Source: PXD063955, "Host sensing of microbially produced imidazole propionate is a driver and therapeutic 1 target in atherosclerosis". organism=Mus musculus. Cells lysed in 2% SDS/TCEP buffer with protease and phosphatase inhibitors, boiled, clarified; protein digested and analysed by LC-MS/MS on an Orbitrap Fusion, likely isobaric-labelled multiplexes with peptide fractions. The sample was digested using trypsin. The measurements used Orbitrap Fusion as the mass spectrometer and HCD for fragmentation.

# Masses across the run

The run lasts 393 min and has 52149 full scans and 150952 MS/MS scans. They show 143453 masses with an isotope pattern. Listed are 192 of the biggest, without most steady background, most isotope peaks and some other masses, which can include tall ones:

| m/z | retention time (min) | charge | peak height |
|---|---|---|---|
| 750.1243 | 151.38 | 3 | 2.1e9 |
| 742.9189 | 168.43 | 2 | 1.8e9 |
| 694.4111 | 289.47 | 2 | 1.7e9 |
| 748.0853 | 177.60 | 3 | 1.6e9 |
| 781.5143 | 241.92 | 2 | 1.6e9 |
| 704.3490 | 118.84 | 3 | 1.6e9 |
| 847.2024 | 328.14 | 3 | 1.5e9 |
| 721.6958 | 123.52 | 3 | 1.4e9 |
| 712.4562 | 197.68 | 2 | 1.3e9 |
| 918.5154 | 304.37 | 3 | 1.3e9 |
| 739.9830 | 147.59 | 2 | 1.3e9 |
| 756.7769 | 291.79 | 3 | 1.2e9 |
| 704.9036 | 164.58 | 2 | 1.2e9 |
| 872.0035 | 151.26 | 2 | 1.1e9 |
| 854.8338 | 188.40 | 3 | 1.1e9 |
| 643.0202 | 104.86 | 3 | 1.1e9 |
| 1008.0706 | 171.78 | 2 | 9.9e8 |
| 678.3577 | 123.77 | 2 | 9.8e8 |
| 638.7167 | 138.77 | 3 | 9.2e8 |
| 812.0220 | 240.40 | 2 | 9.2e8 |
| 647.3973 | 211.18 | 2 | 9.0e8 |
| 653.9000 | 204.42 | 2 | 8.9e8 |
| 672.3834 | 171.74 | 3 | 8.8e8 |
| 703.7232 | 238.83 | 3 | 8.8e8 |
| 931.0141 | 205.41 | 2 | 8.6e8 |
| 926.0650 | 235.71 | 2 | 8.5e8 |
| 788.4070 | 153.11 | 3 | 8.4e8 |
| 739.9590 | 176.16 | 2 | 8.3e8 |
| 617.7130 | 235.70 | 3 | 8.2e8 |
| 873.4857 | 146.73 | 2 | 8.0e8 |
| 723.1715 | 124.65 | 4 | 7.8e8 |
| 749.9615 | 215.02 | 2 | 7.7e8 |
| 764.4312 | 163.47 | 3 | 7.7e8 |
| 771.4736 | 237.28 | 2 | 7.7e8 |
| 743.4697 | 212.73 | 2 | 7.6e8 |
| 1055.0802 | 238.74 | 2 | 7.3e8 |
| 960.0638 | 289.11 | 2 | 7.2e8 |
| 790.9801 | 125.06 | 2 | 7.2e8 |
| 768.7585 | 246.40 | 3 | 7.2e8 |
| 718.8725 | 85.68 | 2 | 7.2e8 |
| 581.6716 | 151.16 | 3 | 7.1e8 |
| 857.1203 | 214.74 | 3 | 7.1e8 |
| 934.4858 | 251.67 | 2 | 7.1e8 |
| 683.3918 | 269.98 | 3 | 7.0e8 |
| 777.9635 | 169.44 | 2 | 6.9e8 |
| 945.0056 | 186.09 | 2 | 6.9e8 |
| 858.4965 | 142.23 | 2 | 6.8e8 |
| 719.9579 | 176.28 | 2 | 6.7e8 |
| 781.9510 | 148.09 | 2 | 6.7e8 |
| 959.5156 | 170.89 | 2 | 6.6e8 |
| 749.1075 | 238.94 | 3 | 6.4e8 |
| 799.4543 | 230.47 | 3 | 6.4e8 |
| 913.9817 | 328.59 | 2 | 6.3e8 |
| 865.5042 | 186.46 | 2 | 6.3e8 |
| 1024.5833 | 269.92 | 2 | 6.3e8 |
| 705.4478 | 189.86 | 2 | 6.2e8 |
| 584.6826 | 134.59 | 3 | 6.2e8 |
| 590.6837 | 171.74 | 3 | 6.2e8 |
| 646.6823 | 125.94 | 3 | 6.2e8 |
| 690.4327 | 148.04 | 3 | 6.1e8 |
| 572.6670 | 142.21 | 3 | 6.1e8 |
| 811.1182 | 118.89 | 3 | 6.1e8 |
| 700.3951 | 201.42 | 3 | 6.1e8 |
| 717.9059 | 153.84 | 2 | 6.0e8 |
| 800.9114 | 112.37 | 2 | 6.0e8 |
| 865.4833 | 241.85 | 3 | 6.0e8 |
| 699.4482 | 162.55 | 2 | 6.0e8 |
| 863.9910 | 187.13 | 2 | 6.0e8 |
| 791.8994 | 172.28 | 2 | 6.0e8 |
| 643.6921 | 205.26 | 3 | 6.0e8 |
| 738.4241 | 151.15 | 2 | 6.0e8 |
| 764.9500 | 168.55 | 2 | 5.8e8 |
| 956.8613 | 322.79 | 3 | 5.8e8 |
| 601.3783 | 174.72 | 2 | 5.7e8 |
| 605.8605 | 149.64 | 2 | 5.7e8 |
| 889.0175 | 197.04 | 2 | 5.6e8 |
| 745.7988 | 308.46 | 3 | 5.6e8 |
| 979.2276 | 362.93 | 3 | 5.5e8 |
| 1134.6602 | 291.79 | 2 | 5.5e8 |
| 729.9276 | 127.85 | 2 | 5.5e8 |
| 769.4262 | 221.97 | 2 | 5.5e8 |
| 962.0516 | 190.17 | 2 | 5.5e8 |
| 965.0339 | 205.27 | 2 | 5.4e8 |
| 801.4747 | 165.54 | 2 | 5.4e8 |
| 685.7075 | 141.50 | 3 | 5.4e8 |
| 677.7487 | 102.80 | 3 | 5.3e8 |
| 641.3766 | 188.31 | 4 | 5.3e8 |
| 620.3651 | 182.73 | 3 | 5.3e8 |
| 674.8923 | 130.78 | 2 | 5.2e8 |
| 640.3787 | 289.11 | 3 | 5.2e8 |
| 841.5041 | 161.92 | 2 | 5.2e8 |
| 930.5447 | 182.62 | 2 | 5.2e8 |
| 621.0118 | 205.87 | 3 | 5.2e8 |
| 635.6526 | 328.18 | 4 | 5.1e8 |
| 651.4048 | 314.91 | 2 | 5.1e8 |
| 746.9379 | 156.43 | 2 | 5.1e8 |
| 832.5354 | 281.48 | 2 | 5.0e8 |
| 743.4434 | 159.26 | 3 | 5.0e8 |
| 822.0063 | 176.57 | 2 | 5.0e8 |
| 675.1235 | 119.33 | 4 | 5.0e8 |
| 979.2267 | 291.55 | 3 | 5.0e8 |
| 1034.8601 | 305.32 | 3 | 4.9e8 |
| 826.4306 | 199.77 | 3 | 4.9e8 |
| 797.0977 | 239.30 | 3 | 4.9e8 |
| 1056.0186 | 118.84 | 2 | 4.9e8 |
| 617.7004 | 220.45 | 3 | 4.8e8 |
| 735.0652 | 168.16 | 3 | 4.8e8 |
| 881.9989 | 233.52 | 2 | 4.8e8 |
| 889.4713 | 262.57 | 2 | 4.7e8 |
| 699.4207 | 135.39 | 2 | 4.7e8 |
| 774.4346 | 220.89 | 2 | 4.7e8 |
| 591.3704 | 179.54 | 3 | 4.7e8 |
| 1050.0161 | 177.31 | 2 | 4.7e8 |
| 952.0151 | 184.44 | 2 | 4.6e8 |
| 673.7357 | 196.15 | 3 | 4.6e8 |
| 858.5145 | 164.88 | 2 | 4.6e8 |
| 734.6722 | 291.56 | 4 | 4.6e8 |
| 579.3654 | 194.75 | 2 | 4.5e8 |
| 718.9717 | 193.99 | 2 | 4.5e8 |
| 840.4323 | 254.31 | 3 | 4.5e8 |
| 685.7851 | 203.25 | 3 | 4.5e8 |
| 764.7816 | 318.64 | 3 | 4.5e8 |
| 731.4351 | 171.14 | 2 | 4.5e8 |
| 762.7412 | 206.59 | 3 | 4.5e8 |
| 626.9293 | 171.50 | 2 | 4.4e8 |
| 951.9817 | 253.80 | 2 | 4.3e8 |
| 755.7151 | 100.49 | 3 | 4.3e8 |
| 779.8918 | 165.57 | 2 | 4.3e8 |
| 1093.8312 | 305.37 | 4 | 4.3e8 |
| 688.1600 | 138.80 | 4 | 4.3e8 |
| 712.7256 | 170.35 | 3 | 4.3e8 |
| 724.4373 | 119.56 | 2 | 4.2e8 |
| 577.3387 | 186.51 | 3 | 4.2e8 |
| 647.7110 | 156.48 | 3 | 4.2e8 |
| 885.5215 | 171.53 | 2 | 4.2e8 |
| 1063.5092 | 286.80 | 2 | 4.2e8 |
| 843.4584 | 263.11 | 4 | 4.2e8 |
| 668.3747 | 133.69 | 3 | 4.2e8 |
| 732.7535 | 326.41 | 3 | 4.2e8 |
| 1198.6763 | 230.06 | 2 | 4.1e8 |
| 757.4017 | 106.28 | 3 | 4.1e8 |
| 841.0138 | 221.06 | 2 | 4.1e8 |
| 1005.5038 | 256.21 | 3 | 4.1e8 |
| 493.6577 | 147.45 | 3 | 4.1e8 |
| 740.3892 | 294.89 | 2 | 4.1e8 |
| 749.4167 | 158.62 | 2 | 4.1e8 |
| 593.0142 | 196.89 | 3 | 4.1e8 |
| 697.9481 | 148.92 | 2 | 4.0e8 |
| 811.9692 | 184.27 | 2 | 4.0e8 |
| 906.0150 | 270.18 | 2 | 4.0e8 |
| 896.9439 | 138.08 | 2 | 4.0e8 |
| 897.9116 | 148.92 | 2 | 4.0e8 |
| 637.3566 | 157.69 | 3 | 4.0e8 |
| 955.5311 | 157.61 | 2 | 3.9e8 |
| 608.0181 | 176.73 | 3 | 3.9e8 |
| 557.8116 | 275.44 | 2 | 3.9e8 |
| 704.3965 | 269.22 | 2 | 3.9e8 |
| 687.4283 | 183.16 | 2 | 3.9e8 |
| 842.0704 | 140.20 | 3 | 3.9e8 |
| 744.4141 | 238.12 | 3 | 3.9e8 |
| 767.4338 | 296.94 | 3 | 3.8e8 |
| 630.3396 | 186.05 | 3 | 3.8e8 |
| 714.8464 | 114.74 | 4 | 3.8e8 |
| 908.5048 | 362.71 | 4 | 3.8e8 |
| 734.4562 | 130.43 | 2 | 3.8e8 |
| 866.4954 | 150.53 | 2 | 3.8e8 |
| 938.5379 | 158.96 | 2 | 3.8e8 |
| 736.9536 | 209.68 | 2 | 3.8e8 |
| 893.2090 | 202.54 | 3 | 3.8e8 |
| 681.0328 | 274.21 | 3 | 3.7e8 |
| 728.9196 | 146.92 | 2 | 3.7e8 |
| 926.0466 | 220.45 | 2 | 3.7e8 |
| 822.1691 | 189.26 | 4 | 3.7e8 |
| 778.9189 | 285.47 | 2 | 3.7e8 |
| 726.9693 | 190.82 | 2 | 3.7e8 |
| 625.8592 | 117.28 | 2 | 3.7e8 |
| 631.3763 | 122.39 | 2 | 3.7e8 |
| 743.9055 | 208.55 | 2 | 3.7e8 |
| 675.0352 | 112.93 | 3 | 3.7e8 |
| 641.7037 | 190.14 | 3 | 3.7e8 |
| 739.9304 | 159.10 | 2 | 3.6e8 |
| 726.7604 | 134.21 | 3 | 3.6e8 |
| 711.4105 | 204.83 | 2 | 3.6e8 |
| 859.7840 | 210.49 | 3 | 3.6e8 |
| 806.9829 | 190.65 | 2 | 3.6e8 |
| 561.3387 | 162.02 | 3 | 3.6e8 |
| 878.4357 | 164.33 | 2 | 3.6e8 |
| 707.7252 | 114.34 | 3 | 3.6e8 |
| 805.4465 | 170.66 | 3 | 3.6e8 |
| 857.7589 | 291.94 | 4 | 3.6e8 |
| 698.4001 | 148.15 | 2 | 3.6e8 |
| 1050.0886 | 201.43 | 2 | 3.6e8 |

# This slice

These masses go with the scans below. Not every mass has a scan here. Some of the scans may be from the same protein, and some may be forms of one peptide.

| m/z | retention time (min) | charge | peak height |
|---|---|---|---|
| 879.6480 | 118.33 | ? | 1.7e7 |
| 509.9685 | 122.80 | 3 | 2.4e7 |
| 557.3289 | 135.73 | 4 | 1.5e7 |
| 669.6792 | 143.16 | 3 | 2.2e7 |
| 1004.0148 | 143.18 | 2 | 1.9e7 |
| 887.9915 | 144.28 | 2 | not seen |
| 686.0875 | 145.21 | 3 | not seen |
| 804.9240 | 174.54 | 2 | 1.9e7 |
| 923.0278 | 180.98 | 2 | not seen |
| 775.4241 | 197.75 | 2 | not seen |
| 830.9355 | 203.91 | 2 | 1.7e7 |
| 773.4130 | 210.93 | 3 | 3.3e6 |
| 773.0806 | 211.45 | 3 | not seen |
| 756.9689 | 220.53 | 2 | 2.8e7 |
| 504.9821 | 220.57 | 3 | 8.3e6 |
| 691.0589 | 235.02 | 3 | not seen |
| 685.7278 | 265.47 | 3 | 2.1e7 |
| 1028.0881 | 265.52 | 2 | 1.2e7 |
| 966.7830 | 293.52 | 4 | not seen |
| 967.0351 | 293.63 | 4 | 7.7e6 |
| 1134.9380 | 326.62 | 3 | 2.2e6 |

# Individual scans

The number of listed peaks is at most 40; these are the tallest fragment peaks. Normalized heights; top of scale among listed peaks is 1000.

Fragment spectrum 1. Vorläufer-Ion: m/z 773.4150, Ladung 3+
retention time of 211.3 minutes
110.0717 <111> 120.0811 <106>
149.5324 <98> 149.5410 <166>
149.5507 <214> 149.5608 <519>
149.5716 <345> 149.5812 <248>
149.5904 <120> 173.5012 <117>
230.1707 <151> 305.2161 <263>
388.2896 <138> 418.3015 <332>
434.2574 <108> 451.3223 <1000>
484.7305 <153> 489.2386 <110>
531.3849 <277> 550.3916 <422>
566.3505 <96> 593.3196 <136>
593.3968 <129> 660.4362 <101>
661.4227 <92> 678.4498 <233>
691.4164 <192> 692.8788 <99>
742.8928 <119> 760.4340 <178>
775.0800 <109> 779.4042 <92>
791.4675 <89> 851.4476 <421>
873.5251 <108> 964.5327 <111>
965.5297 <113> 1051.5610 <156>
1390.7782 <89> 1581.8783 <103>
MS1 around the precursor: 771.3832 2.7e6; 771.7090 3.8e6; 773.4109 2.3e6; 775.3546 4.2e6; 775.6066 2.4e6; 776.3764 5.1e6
Assignment: (+304.21)-ILC(+57.02)C(+57.02)ISC(+57.02)NSNIQVK(+304.21) selected as M+1 [moderate, 80%]; else (+304.21)-ILC(+57.02)C(+57.02)ISC(+57.02)N(+0.98)SNIQVK(+304.21) [very low, 10%]; else (+304.21)-ILC(+57.02)C(+57.02)ISC(+57.02)NSN(+0.98)IQVK(+304.21) [very low, 5%]
Either deamidation, or the instrument picked a heavier isotope.
Source protein: MKIAA0225 protein (Nup205, Q6ZQG1)
Marked peaks for the first candidate:
451.3223: y1+
550.3916: y2+
678.4498: y3+
418.3015: b1+
531.3849: b2+
691.4164: b3+
851.4476: b4+
964.5327: b5+
1051.5610: b6+
660.4362: y3-H2O+
661.4227: y3-NH3+
305.2161: intact tag
965.5297: b5+ iso1

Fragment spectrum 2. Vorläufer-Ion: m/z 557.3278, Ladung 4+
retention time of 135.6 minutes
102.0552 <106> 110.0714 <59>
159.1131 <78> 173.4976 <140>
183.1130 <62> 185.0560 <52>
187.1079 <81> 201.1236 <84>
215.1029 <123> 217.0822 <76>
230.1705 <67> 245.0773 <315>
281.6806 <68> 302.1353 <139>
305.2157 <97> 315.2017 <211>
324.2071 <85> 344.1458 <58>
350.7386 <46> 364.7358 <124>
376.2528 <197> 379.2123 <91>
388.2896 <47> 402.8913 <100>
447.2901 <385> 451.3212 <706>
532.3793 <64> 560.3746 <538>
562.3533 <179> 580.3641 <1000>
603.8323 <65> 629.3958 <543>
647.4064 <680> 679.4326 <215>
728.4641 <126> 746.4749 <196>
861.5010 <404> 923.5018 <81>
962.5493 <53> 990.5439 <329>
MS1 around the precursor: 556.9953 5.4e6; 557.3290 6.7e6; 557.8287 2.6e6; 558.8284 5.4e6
Assignment: (+304.21)-TQIVFVTLPEDVEK(+304.21) [high, 90%]
Source protein: steroid 11beta-monooxygenase (Cyp11b1, Q3TG86)
Marked peaks:
451.3212: y1+
580.3641: y2+
679.4326: y3+
923.5018: y5+
647.4064: b3+
746.4749: b4+
562.3533: y2-H2O+
281.6806: y2-H2O++
629.3958: b3-H2O+
728.4641: b4-H2O+
183.1130: internal VT-H2O
187.1079: internal DV-CO
201.1236: internal VT
215.1029: internal DV
217.0822: internal ED-CO
245.0773: internal ED
344.1458: internal EDV
102.0552: immonium E
305.2157: intact tag

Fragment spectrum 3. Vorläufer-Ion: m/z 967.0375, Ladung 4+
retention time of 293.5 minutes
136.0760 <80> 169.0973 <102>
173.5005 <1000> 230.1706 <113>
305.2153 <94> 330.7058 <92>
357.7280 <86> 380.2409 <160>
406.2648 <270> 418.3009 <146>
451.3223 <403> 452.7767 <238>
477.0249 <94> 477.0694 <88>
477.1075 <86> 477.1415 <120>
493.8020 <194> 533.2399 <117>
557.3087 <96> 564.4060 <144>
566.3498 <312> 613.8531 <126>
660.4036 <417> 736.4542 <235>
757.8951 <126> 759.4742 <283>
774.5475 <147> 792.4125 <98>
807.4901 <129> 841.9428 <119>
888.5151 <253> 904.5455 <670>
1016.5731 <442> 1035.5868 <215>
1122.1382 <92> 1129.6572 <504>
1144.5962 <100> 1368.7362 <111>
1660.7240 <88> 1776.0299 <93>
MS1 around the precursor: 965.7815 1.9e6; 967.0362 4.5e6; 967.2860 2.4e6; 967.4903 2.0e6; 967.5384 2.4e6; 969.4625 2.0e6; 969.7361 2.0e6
Assignment: (+304.21)-LQNVEQLPPDEIK(+304.21)ELC(+57.02)QSVMPAGIDK(+304.21) selected as M+1 [high, 85%]
Source protein: MKIAA0225 protein (Nup205, Q6ZQG1)
Marked peaks:
451.3223: y1+
566.3498: y2+
736.4542: y4+
807.4901: y5+
904.5455: y6+
452.7767: y6++
1035.5868: y7+
418.3009: b1+
660.4036: b3+
759.4742: b4+
888.5151: b5+
1016.5731: b6+
1129.6572: b7+
169.0973: internal PA
305.2153: intact tag

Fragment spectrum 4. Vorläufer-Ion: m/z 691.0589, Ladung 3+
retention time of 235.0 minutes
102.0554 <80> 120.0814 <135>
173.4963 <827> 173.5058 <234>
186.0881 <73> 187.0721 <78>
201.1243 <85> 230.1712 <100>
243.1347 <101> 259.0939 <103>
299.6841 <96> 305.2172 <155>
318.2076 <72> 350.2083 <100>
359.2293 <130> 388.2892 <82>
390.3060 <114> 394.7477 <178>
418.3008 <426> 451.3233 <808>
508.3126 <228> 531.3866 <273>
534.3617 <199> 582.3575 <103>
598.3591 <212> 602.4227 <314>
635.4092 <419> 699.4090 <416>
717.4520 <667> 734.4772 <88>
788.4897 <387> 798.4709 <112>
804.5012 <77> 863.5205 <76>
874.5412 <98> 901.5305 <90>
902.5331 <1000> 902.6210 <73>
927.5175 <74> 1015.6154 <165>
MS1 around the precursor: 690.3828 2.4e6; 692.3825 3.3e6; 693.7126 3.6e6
Assignment: (+304.21)-LLADANLEEVTM(+15.99)K(+304.21) [very high, 99%]
Source protein: Protein DEK (Dek, Q7TNV0)
Marked peaks:
451.3233: y1+
598.3591: y2+
299.6841: y2++
699.4090: y3+
350.2083: y3++
798.4709: y4+
927.5175: y5+
418.3008: b1+
531.3866: b2+
602.4227: b3+
717.4520: b4+
788.4897: b5+
902.5331: b6+
1015.6154: b7+
534.3617: y2-CH4SO+
635.4092: y3-CH4SO+
318.2076: y3-CH4SO++
734.4772: y4-CH4SO+
863.5205: y5-CH4SO+
390.3060: a1+
874.5412: a6+
186.0881: internal AN
187.0721: internal AD
201.1243: internal VT
243.1347: internal LE
259.0939: internal EE
102.0554: immonium E
305.2172: intact tag

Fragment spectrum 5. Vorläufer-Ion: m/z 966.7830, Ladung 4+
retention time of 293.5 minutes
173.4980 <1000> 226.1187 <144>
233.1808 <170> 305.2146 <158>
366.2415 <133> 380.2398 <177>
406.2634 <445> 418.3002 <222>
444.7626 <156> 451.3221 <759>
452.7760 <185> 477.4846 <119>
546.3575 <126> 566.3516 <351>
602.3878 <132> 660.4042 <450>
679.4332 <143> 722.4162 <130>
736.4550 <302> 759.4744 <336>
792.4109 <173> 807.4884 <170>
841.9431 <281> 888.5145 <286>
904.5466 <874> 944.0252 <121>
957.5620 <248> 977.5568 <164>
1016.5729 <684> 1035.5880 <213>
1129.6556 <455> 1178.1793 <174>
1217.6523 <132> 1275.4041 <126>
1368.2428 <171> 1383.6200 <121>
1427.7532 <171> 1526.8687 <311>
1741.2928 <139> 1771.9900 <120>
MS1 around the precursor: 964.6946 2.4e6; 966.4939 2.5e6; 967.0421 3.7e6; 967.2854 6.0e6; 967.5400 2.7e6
Assignment: (+304.21)-LQNVEQLPPDEIK(+304.21)ELC(+57.02)QSVMPAGIDK(+304.21) [very high, 99%]
Source protein: MKIAA0225 protein (Nup205, Q6ZQG1)
Marked peaks:
451.3221: y1+
566.3516: y2+
679.4332: y3+
736.4550: y4+
807.4884: y5+
904.5466: y6+
452.7760: y6++
1035.5880: y7+
1368.2428: y19++
418.3002: b1+
546.3575: b2+
660.4042: b3+
759.4744: b4+
888.5145: b5+
1016.5729: b6+
1129.6556: b7+
1178.1793: b15++
226.1187: internal PAG
305.2146: intact tag

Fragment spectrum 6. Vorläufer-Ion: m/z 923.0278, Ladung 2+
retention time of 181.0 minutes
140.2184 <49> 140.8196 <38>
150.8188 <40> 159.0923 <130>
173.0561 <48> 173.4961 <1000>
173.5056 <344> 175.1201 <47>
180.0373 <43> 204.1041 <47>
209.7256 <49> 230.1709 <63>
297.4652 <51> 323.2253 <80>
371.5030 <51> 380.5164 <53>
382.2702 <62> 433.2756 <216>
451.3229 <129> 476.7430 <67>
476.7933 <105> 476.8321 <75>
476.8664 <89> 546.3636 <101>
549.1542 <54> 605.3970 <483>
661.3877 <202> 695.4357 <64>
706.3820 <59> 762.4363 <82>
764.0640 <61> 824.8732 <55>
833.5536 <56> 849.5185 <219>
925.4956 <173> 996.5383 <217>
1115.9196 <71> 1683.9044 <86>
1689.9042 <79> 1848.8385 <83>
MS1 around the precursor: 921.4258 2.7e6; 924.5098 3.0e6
Assignment: (+304.21)-QLDTYAPFPGK(+304.21) [very high, 99%]
Source protein: MKIAA0225 protein (Nup205, Q6ZQG1)
Marked peaks:
451.3229: y1+
605.3970: y3+
849.5185: y5+
433.2756: b1+
546.3636: b2+
661.3877: b3+
762.4363: b4+
925.4956: b5+
996.5383: b6+

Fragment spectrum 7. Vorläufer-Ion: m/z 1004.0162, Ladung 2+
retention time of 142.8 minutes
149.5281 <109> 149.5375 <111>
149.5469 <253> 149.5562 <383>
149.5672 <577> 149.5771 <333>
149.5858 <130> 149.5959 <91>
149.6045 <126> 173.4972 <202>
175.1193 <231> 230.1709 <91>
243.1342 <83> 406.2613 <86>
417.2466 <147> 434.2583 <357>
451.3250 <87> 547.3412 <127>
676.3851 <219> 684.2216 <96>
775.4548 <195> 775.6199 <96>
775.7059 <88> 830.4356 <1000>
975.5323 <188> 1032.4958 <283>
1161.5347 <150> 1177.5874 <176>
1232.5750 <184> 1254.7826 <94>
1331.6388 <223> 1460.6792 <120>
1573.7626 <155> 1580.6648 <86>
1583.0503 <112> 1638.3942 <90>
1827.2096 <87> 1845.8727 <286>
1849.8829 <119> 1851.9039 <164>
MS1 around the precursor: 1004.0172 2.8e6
Assignment: (+304.21)-ELEVAESDGQVELER [very high, 99%]
Source protein: Hsp90 co-chaperone Cdc37 (Cdc37, Q61081)
Marked peaks:
175.1193: y1+
417.2466: y3+
830.4356: y7+
1032.4958: y9+
1161.5347: y10+
1232.5750: y11+
1331.6388: y12+
1460.6792: y13+
1573.7626: y14+
434.2583: b1+
547.3412: b2+
676.3851: b3+
775.4548: b4+
975.5323: b6+
1177.5874: b8+
406.2613: a1+
243.1342: internal LE

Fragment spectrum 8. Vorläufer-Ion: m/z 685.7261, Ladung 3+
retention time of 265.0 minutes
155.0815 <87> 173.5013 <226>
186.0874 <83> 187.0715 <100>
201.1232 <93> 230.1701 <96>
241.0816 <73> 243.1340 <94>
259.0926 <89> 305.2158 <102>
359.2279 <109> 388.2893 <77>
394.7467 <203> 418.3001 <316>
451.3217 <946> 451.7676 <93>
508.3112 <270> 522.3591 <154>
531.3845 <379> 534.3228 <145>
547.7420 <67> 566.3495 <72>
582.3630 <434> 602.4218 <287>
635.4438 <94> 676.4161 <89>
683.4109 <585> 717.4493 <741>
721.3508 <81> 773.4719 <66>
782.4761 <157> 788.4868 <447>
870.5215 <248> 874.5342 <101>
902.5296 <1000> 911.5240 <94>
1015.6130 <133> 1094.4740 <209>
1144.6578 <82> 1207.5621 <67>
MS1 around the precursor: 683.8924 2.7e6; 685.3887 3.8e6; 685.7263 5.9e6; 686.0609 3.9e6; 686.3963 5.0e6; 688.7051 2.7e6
Against scan 4, this peptide measures about 16.00 Da lighter. Recurring here: scan 4's b1+, b2+, b3+, b4+, b5+, b6+, b7+ and y1+. Shifted by that mass: that scan's y2+ to 582.3630, y3+ to 683.4109, y4+ to 782.4761, y5+ to 911.5240.
Assignment: (+304.21)-LLADANLEEVTMK(+304.21) [very high, 99%]
Source protein: Protein DEK (Dek, Q7TNV0)
Marked peaks:
451.3217: y1+
582.3630: y2+
683.4109: y3+
782.4761: y4+
911.5240: y5+
418.3001: b1+
531.3845: b2+
602.4218: b3+
717.4493: b4+
788.4868: b5+
902.5296: b6+
1015.6130: b7+
1144.6578: b8+
874.5342: a6+
186.0874: internal AN
187.0715: internal AD
201.1232: internal VT
241.0816: internal EE-H2O
243.1340: internal LE
259.0926: internal EE
305.2158: intact tag

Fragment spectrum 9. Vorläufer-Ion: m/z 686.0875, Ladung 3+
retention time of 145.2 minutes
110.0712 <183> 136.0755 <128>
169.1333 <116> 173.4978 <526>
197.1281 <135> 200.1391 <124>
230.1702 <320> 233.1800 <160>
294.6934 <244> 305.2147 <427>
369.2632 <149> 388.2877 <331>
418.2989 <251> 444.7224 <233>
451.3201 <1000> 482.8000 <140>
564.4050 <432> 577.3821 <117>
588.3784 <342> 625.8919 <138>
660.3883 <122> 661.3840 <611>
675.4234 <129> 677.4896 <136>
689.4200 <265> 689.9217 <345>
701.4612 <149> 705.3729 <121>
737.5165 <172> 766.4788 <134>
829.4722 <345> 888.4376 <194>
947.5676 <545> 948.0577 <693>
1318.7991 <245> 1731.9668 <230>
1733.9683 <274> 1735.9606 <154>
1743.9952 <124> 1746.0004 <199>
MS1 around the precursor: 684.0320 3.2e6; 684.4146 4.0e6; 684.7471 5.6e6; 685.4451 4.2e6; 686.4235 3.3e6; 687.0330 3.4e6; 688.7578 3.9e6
Assignment: (+304.21)-LLYNRPGTVSSLK(+304.21) [high, 90%]
Source protein: Protein DEK (Dek, Q7TNV0)
Marked peaks:
451.3201: y1+
564.4050: y2+
418.2989: b1+
482.8000: b5++
947.5676: b5-NH3+
136.0755: immonium Y
305.2147: intact tag

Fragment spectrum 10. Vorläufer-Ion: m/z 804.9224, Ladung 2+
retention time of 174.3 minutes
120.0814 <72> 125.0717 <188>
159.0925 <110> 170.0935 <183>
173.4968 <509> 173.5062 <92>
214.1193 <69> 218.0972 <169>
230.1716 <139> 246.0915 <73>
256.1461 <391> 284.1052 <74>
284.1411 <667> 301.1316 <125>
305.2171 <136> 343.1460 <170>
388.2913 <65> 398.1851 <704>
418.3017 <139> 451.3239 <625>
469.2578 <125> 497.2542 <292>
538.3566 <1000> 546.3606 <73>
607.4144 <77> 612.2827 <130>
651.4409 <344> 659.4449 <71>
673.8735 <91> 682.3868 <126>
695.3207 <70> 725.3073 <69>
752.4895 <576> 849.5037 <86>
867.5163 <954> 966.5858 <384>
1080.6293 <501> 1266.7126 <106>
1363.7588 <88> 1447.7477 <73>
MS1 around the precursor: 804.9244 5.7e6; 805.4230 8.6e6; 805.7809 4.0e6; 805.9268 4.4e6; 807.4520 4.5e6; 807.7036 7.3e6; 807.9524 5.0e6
Assignment: NMPWNVDTLSK(+304.21) [very high, 99%]
Source protein: Hsp90 co-chaperone Cdc37 (Cdc37, Q61081)
Marked peaks:
451.3239: y1+
538.3566: y2+
651.4409: y3+
752.4895: y4+
867.5163: y5+
966.5858: y6+
1080.6293: y7+
1266.7126: y8+
1363.7588: y9+
682.3868: y9++
246.0915: b2+
343.1460: b3+
849.5037: y5-H2O+
673.8735: y9-NH3++
725.3073: b6-NH3+
218.0972: a2+
214.1193: internal NV
256.1461: internal PW-CO
284.1411: internal PW
301.1316: internal WN
398.1851: internal PWN
497.2542: internal PWNV
612.2827: internal PWNVD
159.0925: immonium W
305.2171: intact tag

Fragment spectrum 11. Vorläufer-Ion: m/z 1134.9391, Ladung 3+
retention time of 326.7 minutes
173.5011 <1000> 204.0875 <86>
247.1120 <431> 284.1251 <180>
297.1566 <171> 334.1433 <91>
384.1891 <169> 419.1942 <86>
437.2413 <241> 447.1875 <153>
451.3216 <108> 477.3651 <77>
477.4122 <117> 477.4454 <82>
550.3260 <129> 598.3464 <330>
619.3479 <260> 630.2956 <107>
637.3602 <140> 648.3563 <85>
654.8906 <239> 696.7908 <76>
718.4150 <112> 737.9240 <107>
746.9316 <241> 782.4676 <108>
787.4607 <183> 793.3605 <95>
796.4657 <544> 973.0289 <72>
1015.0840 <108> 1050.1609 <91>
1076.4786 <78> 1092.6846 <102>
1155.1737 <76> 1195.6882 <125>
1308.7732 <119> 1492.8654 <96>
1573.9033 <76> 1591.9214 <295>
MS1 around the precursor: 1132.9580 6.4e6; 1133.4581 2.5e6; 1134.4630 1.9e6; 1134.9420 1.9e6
Assignment: (+304.21)-LDDK(+304.21)DLPSVPPLELSVPADYPAQSPM [high, 90%]
Source protein: Mediator of RNA polymerase II transcription subunit 15 (Med15, Q924H2)
Marked peaks:
247.1120: y2+
334.1433: y3+
630.2956: y6+
793.3605: y7+
1076.4786: y10+
648.3563: b3+
1195.6882: b5+
598.3464: b5++
1308.7732: b6+
654.8906: b6++
1492.8654: b8+
746.9316: b8++
1591.9214: b9+
796.4657: b9++
737.9240: b8-H2O++
1573.9033: b9-H2O+
787.4607: b9-H2O++
1155.1737: b16-H2O++
284.1251: internal PAD
297.1566: internal PAQ
384.1891: internal PAQS
437.2413: internal PPLE
447.1875: internal PADY
550.3260: internal PPLEL
637.3602: internal PPLELS

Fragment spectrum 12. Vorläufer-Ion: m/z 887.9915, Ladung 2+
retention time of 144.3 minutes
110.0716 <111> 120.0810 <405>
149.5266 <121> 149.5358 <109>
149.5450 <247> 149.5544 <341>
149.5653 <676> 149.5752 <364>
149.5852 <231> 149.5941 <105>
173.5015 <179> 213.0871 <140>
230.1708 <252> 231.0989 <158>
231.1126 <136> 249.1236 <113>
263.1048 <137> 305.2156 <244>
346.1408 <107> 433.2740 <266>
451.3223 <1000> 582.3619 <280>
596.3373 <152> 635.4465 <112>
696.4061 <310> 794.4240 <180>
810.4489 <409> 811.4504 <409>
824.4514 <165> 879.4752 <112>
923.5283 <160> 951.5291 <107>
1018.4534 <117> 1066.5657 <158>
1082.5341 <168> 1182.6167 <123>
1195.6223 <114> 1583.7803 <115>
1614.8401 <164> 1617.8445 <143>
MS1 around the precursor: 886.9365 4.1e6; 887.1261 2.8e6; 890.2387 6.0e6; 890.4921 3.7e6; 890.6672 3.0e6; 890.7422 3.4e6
Assignment: (+304.21)-QYIDEELEK(+304.21) [very high, 99%]
Source protein: Histone-lysine N-methyltransferase SETDB1 (Setdb1, O88974)
Marked peaks:
451.3223: y1+
951.5291: y5+
1066.5657: y6+
433.2740: b1+
596.3373: b2+
824.4514: b4+
1082.5341: b6+
1195.6223: b7+
879.4752: prec-NH3++
305.2156: intact tag

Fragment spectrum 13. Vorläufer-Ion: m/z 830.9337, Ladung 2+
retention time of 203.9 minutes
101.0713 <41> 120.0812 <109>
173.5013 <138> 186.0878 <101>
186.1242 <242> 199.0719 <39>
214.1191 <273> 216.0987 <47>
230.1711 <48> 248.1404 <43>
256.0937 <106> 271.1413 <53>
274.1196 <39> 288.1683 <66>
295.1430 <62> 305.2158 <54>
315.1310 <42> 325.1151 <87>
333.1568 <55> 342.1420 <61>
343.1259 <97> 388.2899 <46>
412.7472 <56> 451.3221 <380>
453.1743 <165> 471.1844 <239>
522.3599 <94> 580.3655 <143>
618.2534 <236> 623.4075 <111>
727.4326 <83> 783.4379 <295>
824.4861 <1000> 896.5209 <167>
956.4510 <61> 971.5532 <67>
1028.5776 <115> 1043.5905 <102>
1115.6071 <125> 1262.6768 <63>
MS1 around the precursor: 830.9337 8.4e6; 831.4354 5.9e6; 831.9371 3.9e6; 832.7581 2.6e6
Assignment: NVGQFSGFPFEK(+304.21) [very high, 99%]
Source protein: Protein DEK (Dek, Q7TNV0)
Marked peaks:
451.3221: y1+
580.3655: y2+
727.4326: y3+
824.4861: y4+
971.5532: y5+
1028.5776: y6+
1115.6071: y7+
1262.6768: y8+
214.1191: b2+
271.1413: b3+
186.1242: a2+
186.0878: internal GQ
333.1568: internal GQF
101.0713: immonium Q
120.0812: immonium F
305.2158: intact tag

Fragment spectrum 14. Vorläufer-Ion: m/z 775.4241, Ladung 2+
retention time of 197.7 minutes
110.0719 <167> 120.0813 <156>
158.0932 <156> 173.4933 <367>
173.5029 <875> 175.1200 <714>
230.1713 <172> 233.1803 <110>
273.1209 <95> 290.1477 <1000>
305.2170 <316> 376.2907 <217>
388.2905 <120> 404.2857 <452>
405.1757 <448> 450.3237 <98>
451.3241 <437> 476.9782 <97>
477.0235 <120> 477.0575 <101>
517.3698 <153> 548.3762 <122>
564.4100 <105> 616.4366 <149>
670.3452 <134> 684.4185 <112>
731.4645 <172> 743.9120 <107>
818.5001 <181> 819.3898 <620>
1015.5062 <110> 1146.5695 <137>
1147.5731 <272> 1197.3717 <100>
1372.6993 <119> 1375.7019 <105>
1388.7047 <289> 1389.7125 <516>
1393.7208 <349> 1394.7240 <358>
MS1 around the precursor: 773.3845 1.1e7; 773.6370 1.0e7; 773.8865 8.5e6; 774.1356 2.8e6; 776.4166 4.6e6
Assignment: (+304.21)-VLVDSLVDDDR [very high, 99%]
Source protein: MKIAA0225 protein (Nup205, Q6ZQG1)
Marked peaks:
175.1200: y1+
290.1477: y2+
405.1757: y3+
819.3898: y7+
1146.5695: y10+
404.2857: b1+
517.3698: b2+
616.4366: b3+
731.4645: b4+
818.5001: b5+
158.0932: y1-NH3+
273.1209: y2-NH3+
376.2907: a1+
305.2170: intact tag

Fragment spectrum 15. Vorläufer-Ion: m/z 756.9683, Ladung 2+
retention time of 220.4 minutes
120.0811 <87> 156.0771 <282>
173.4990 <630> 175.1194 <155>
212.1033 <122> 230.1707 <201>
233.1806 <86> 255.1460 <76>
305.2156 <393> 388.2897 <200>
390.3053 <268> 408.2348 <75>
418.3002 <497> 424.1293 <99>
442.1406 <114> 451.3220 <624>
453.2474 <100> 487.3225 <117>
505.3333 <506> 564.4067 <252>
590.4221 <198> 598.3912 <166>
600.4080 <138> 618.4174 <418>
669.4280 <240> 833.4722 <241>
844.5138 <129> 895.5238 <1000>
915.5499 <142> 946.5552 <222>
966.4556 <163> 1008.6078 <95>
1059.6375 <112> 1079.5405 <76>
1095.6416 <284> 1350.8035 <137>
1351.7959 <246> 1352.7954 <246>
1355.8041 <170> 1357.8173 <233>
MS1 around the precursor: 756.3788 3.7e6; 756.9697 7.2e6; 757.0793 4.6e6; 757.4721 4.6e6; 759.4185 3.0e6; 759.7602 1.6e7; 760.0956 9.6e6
Assignment: (+304.21)-ISLPEAFK(+304.21) [very high, 99%]
Source protein: Pre-rRNA-processing protein TSR1 homolog (Tsr1, Q5SWD9)
Marked peaks:
451.3220: y1+
598.3912: y2+
669.4280: y3+
895.5238: y5+
1008.6078: y6+
1095.6416: y7+
418.3002: b1+
505.3333: b2+
618.4174: b3+
844.5138: b5+
915.5499: b6+
487.3225: b2-H2O+
600.4080: b3-H2O+
390.3053: a1+
590.4221: a3+
120.0811: immonium F
305.2156: intact tag

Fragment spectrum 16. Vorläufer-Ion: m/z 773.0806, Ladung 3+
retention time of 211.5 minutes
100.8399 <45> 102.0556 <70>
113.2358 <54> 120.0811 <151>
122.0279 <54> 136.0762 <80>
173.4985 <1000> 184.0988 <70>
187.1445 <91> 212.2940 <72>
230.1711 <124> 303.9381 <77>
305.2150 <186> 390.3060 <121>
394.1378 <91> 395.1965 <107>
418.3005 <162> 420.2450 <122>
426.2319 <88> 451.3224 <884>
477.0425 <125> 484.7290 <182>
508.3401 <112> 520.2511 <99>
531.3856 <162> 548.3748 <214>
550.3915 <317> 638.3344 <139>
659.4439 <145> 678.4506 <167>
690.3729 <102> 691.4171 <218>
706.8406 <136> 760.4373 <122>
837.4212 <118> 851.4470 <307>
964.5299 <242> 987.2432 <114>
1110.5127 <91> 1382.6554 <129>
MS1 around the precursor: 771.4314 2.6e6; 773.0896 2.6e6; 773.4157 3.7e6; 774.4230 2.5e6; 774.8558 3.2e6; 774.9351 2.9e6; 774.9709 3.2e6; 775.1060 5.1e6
Assignment: (+304.21)-ILC(+57.02)C(+57.02)ISC(+57.02)NSNIQVK(+304.21) [very high, 99%]
Source protein: MKIAA0225 protein (Nup205, Q6ZQG1)
Marked peaks:
451.3224: y1+
550.3915: y2+
678.4506: y3+
418.3005: b1+
531.3856: b2+
691.4171: b3+
851.4470: b4+
964.5299: b5+
390.3060: a1+
305.2150: intact tag

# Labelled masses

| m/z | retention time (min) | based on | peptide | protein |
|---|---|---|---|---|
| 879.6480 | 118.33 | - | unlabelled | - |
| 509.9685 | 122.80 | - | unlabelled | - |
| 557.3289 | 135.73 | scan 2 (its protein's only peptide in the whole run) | (+304.21)-TQIVFVTLPEDVEK(+304.21) | Cyp11b1 (rests on one peptide) |
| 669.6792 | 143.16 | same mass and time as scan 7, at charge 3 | (+304.21)-ELEVAESDGQVELER | Cdc37 |
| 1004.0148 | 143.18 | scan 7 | (+304.21)-ELEVAESDGQVELER | Cdc37 |
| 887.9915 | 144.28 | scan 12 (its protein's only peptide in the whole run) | (+304.21)-QYIDEELEK(+304.21) | Setdb1 (rests on one peptide) |
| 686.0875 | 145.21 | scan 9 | (+304.21)-LLYNRPGTVSSLK(+304.21) | Dek |
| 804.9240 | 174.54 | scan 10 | NMPWNVDTLSK(+304.21) | Cdc37 |
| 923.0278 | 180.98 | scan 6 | (+304.21)-QLDTYAPFPGK(+304.21) | Nup205 |
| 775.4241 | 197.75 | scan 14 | (+304.21)-VLVDSLVDDDR | Nup205 |
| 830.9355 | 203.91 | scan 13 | NVGQFSGFPFEK(+304.21) | Dek |
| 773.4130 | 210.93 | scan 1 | (+304.21)-ILC(+57.02)C(+57.02)ISC(+57.02)NSNIQVK(+304.21) selected as M+1 (uncertain) | Nup205 |
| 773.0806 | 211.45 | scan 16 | (+304.21)-ILC(+57.02)C(+57.02)ISC(+57.02)NSNIQVK(+304.21) | Nup205 |
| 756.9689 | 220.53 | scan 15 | (+304.21)-ISLPEAFK(+304.21) | Tsr1 |
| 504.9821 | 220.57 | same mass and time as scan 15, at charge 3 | (+304.21)-ISLPEAFK(+304.21) | Tsr1 |
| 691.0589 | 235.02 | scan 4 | (+304.21)-LLADANLEEVTM(+15.99)K(+304.21) | Dek |
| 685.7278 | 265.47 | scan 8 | (+304.21)-LLADANLEEVTMK(+304.21) | Dek |
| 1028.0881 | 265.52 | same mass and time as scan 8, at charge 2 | (+304.21)-LLADANLEEVTMK(+304.21) | Dek |
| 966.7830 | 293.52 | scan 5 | (+304.21)-LQNVEQLPPDEIK(+304.21)ELC(+57.02)QSVMPAGIDK(+304.21) | Nup205 |
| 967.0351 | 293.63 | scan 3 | (+304.21)-LQNVEQLPPDEIK(+304.21)ELC(+57.02)QSVMPAGIDK(+304.21) selected as M+1 | Nup205 |
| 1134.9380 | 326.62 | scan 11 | (+304.21)-LDDK(+304.21)DLPSVPPLELSVPADYPAQSPM | Med15 |

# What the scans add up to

- Scans 1, 3, 5, 6, 14 and 16: 4 peptides of MKIAA0225 protein (Nup205, Q6ZQG1). These scans cover residues 888-898, 978-991, 1583-1593 and 1900-1925 of its 2067 residues.
- Scans 4, 8, 9 and 13: 3 peptides of Protein DEK (Dek, Q7TNV0). These scans cover residues 116-128, 130-141 and 337-349 of its 380 residues.
- Scans 7 and 10: 2 peptides of Hsp90 co-chaperone Cdc37 (Cdc37, Q61081). These scans cover residues 70-84 and 112-122 of its 379 residues.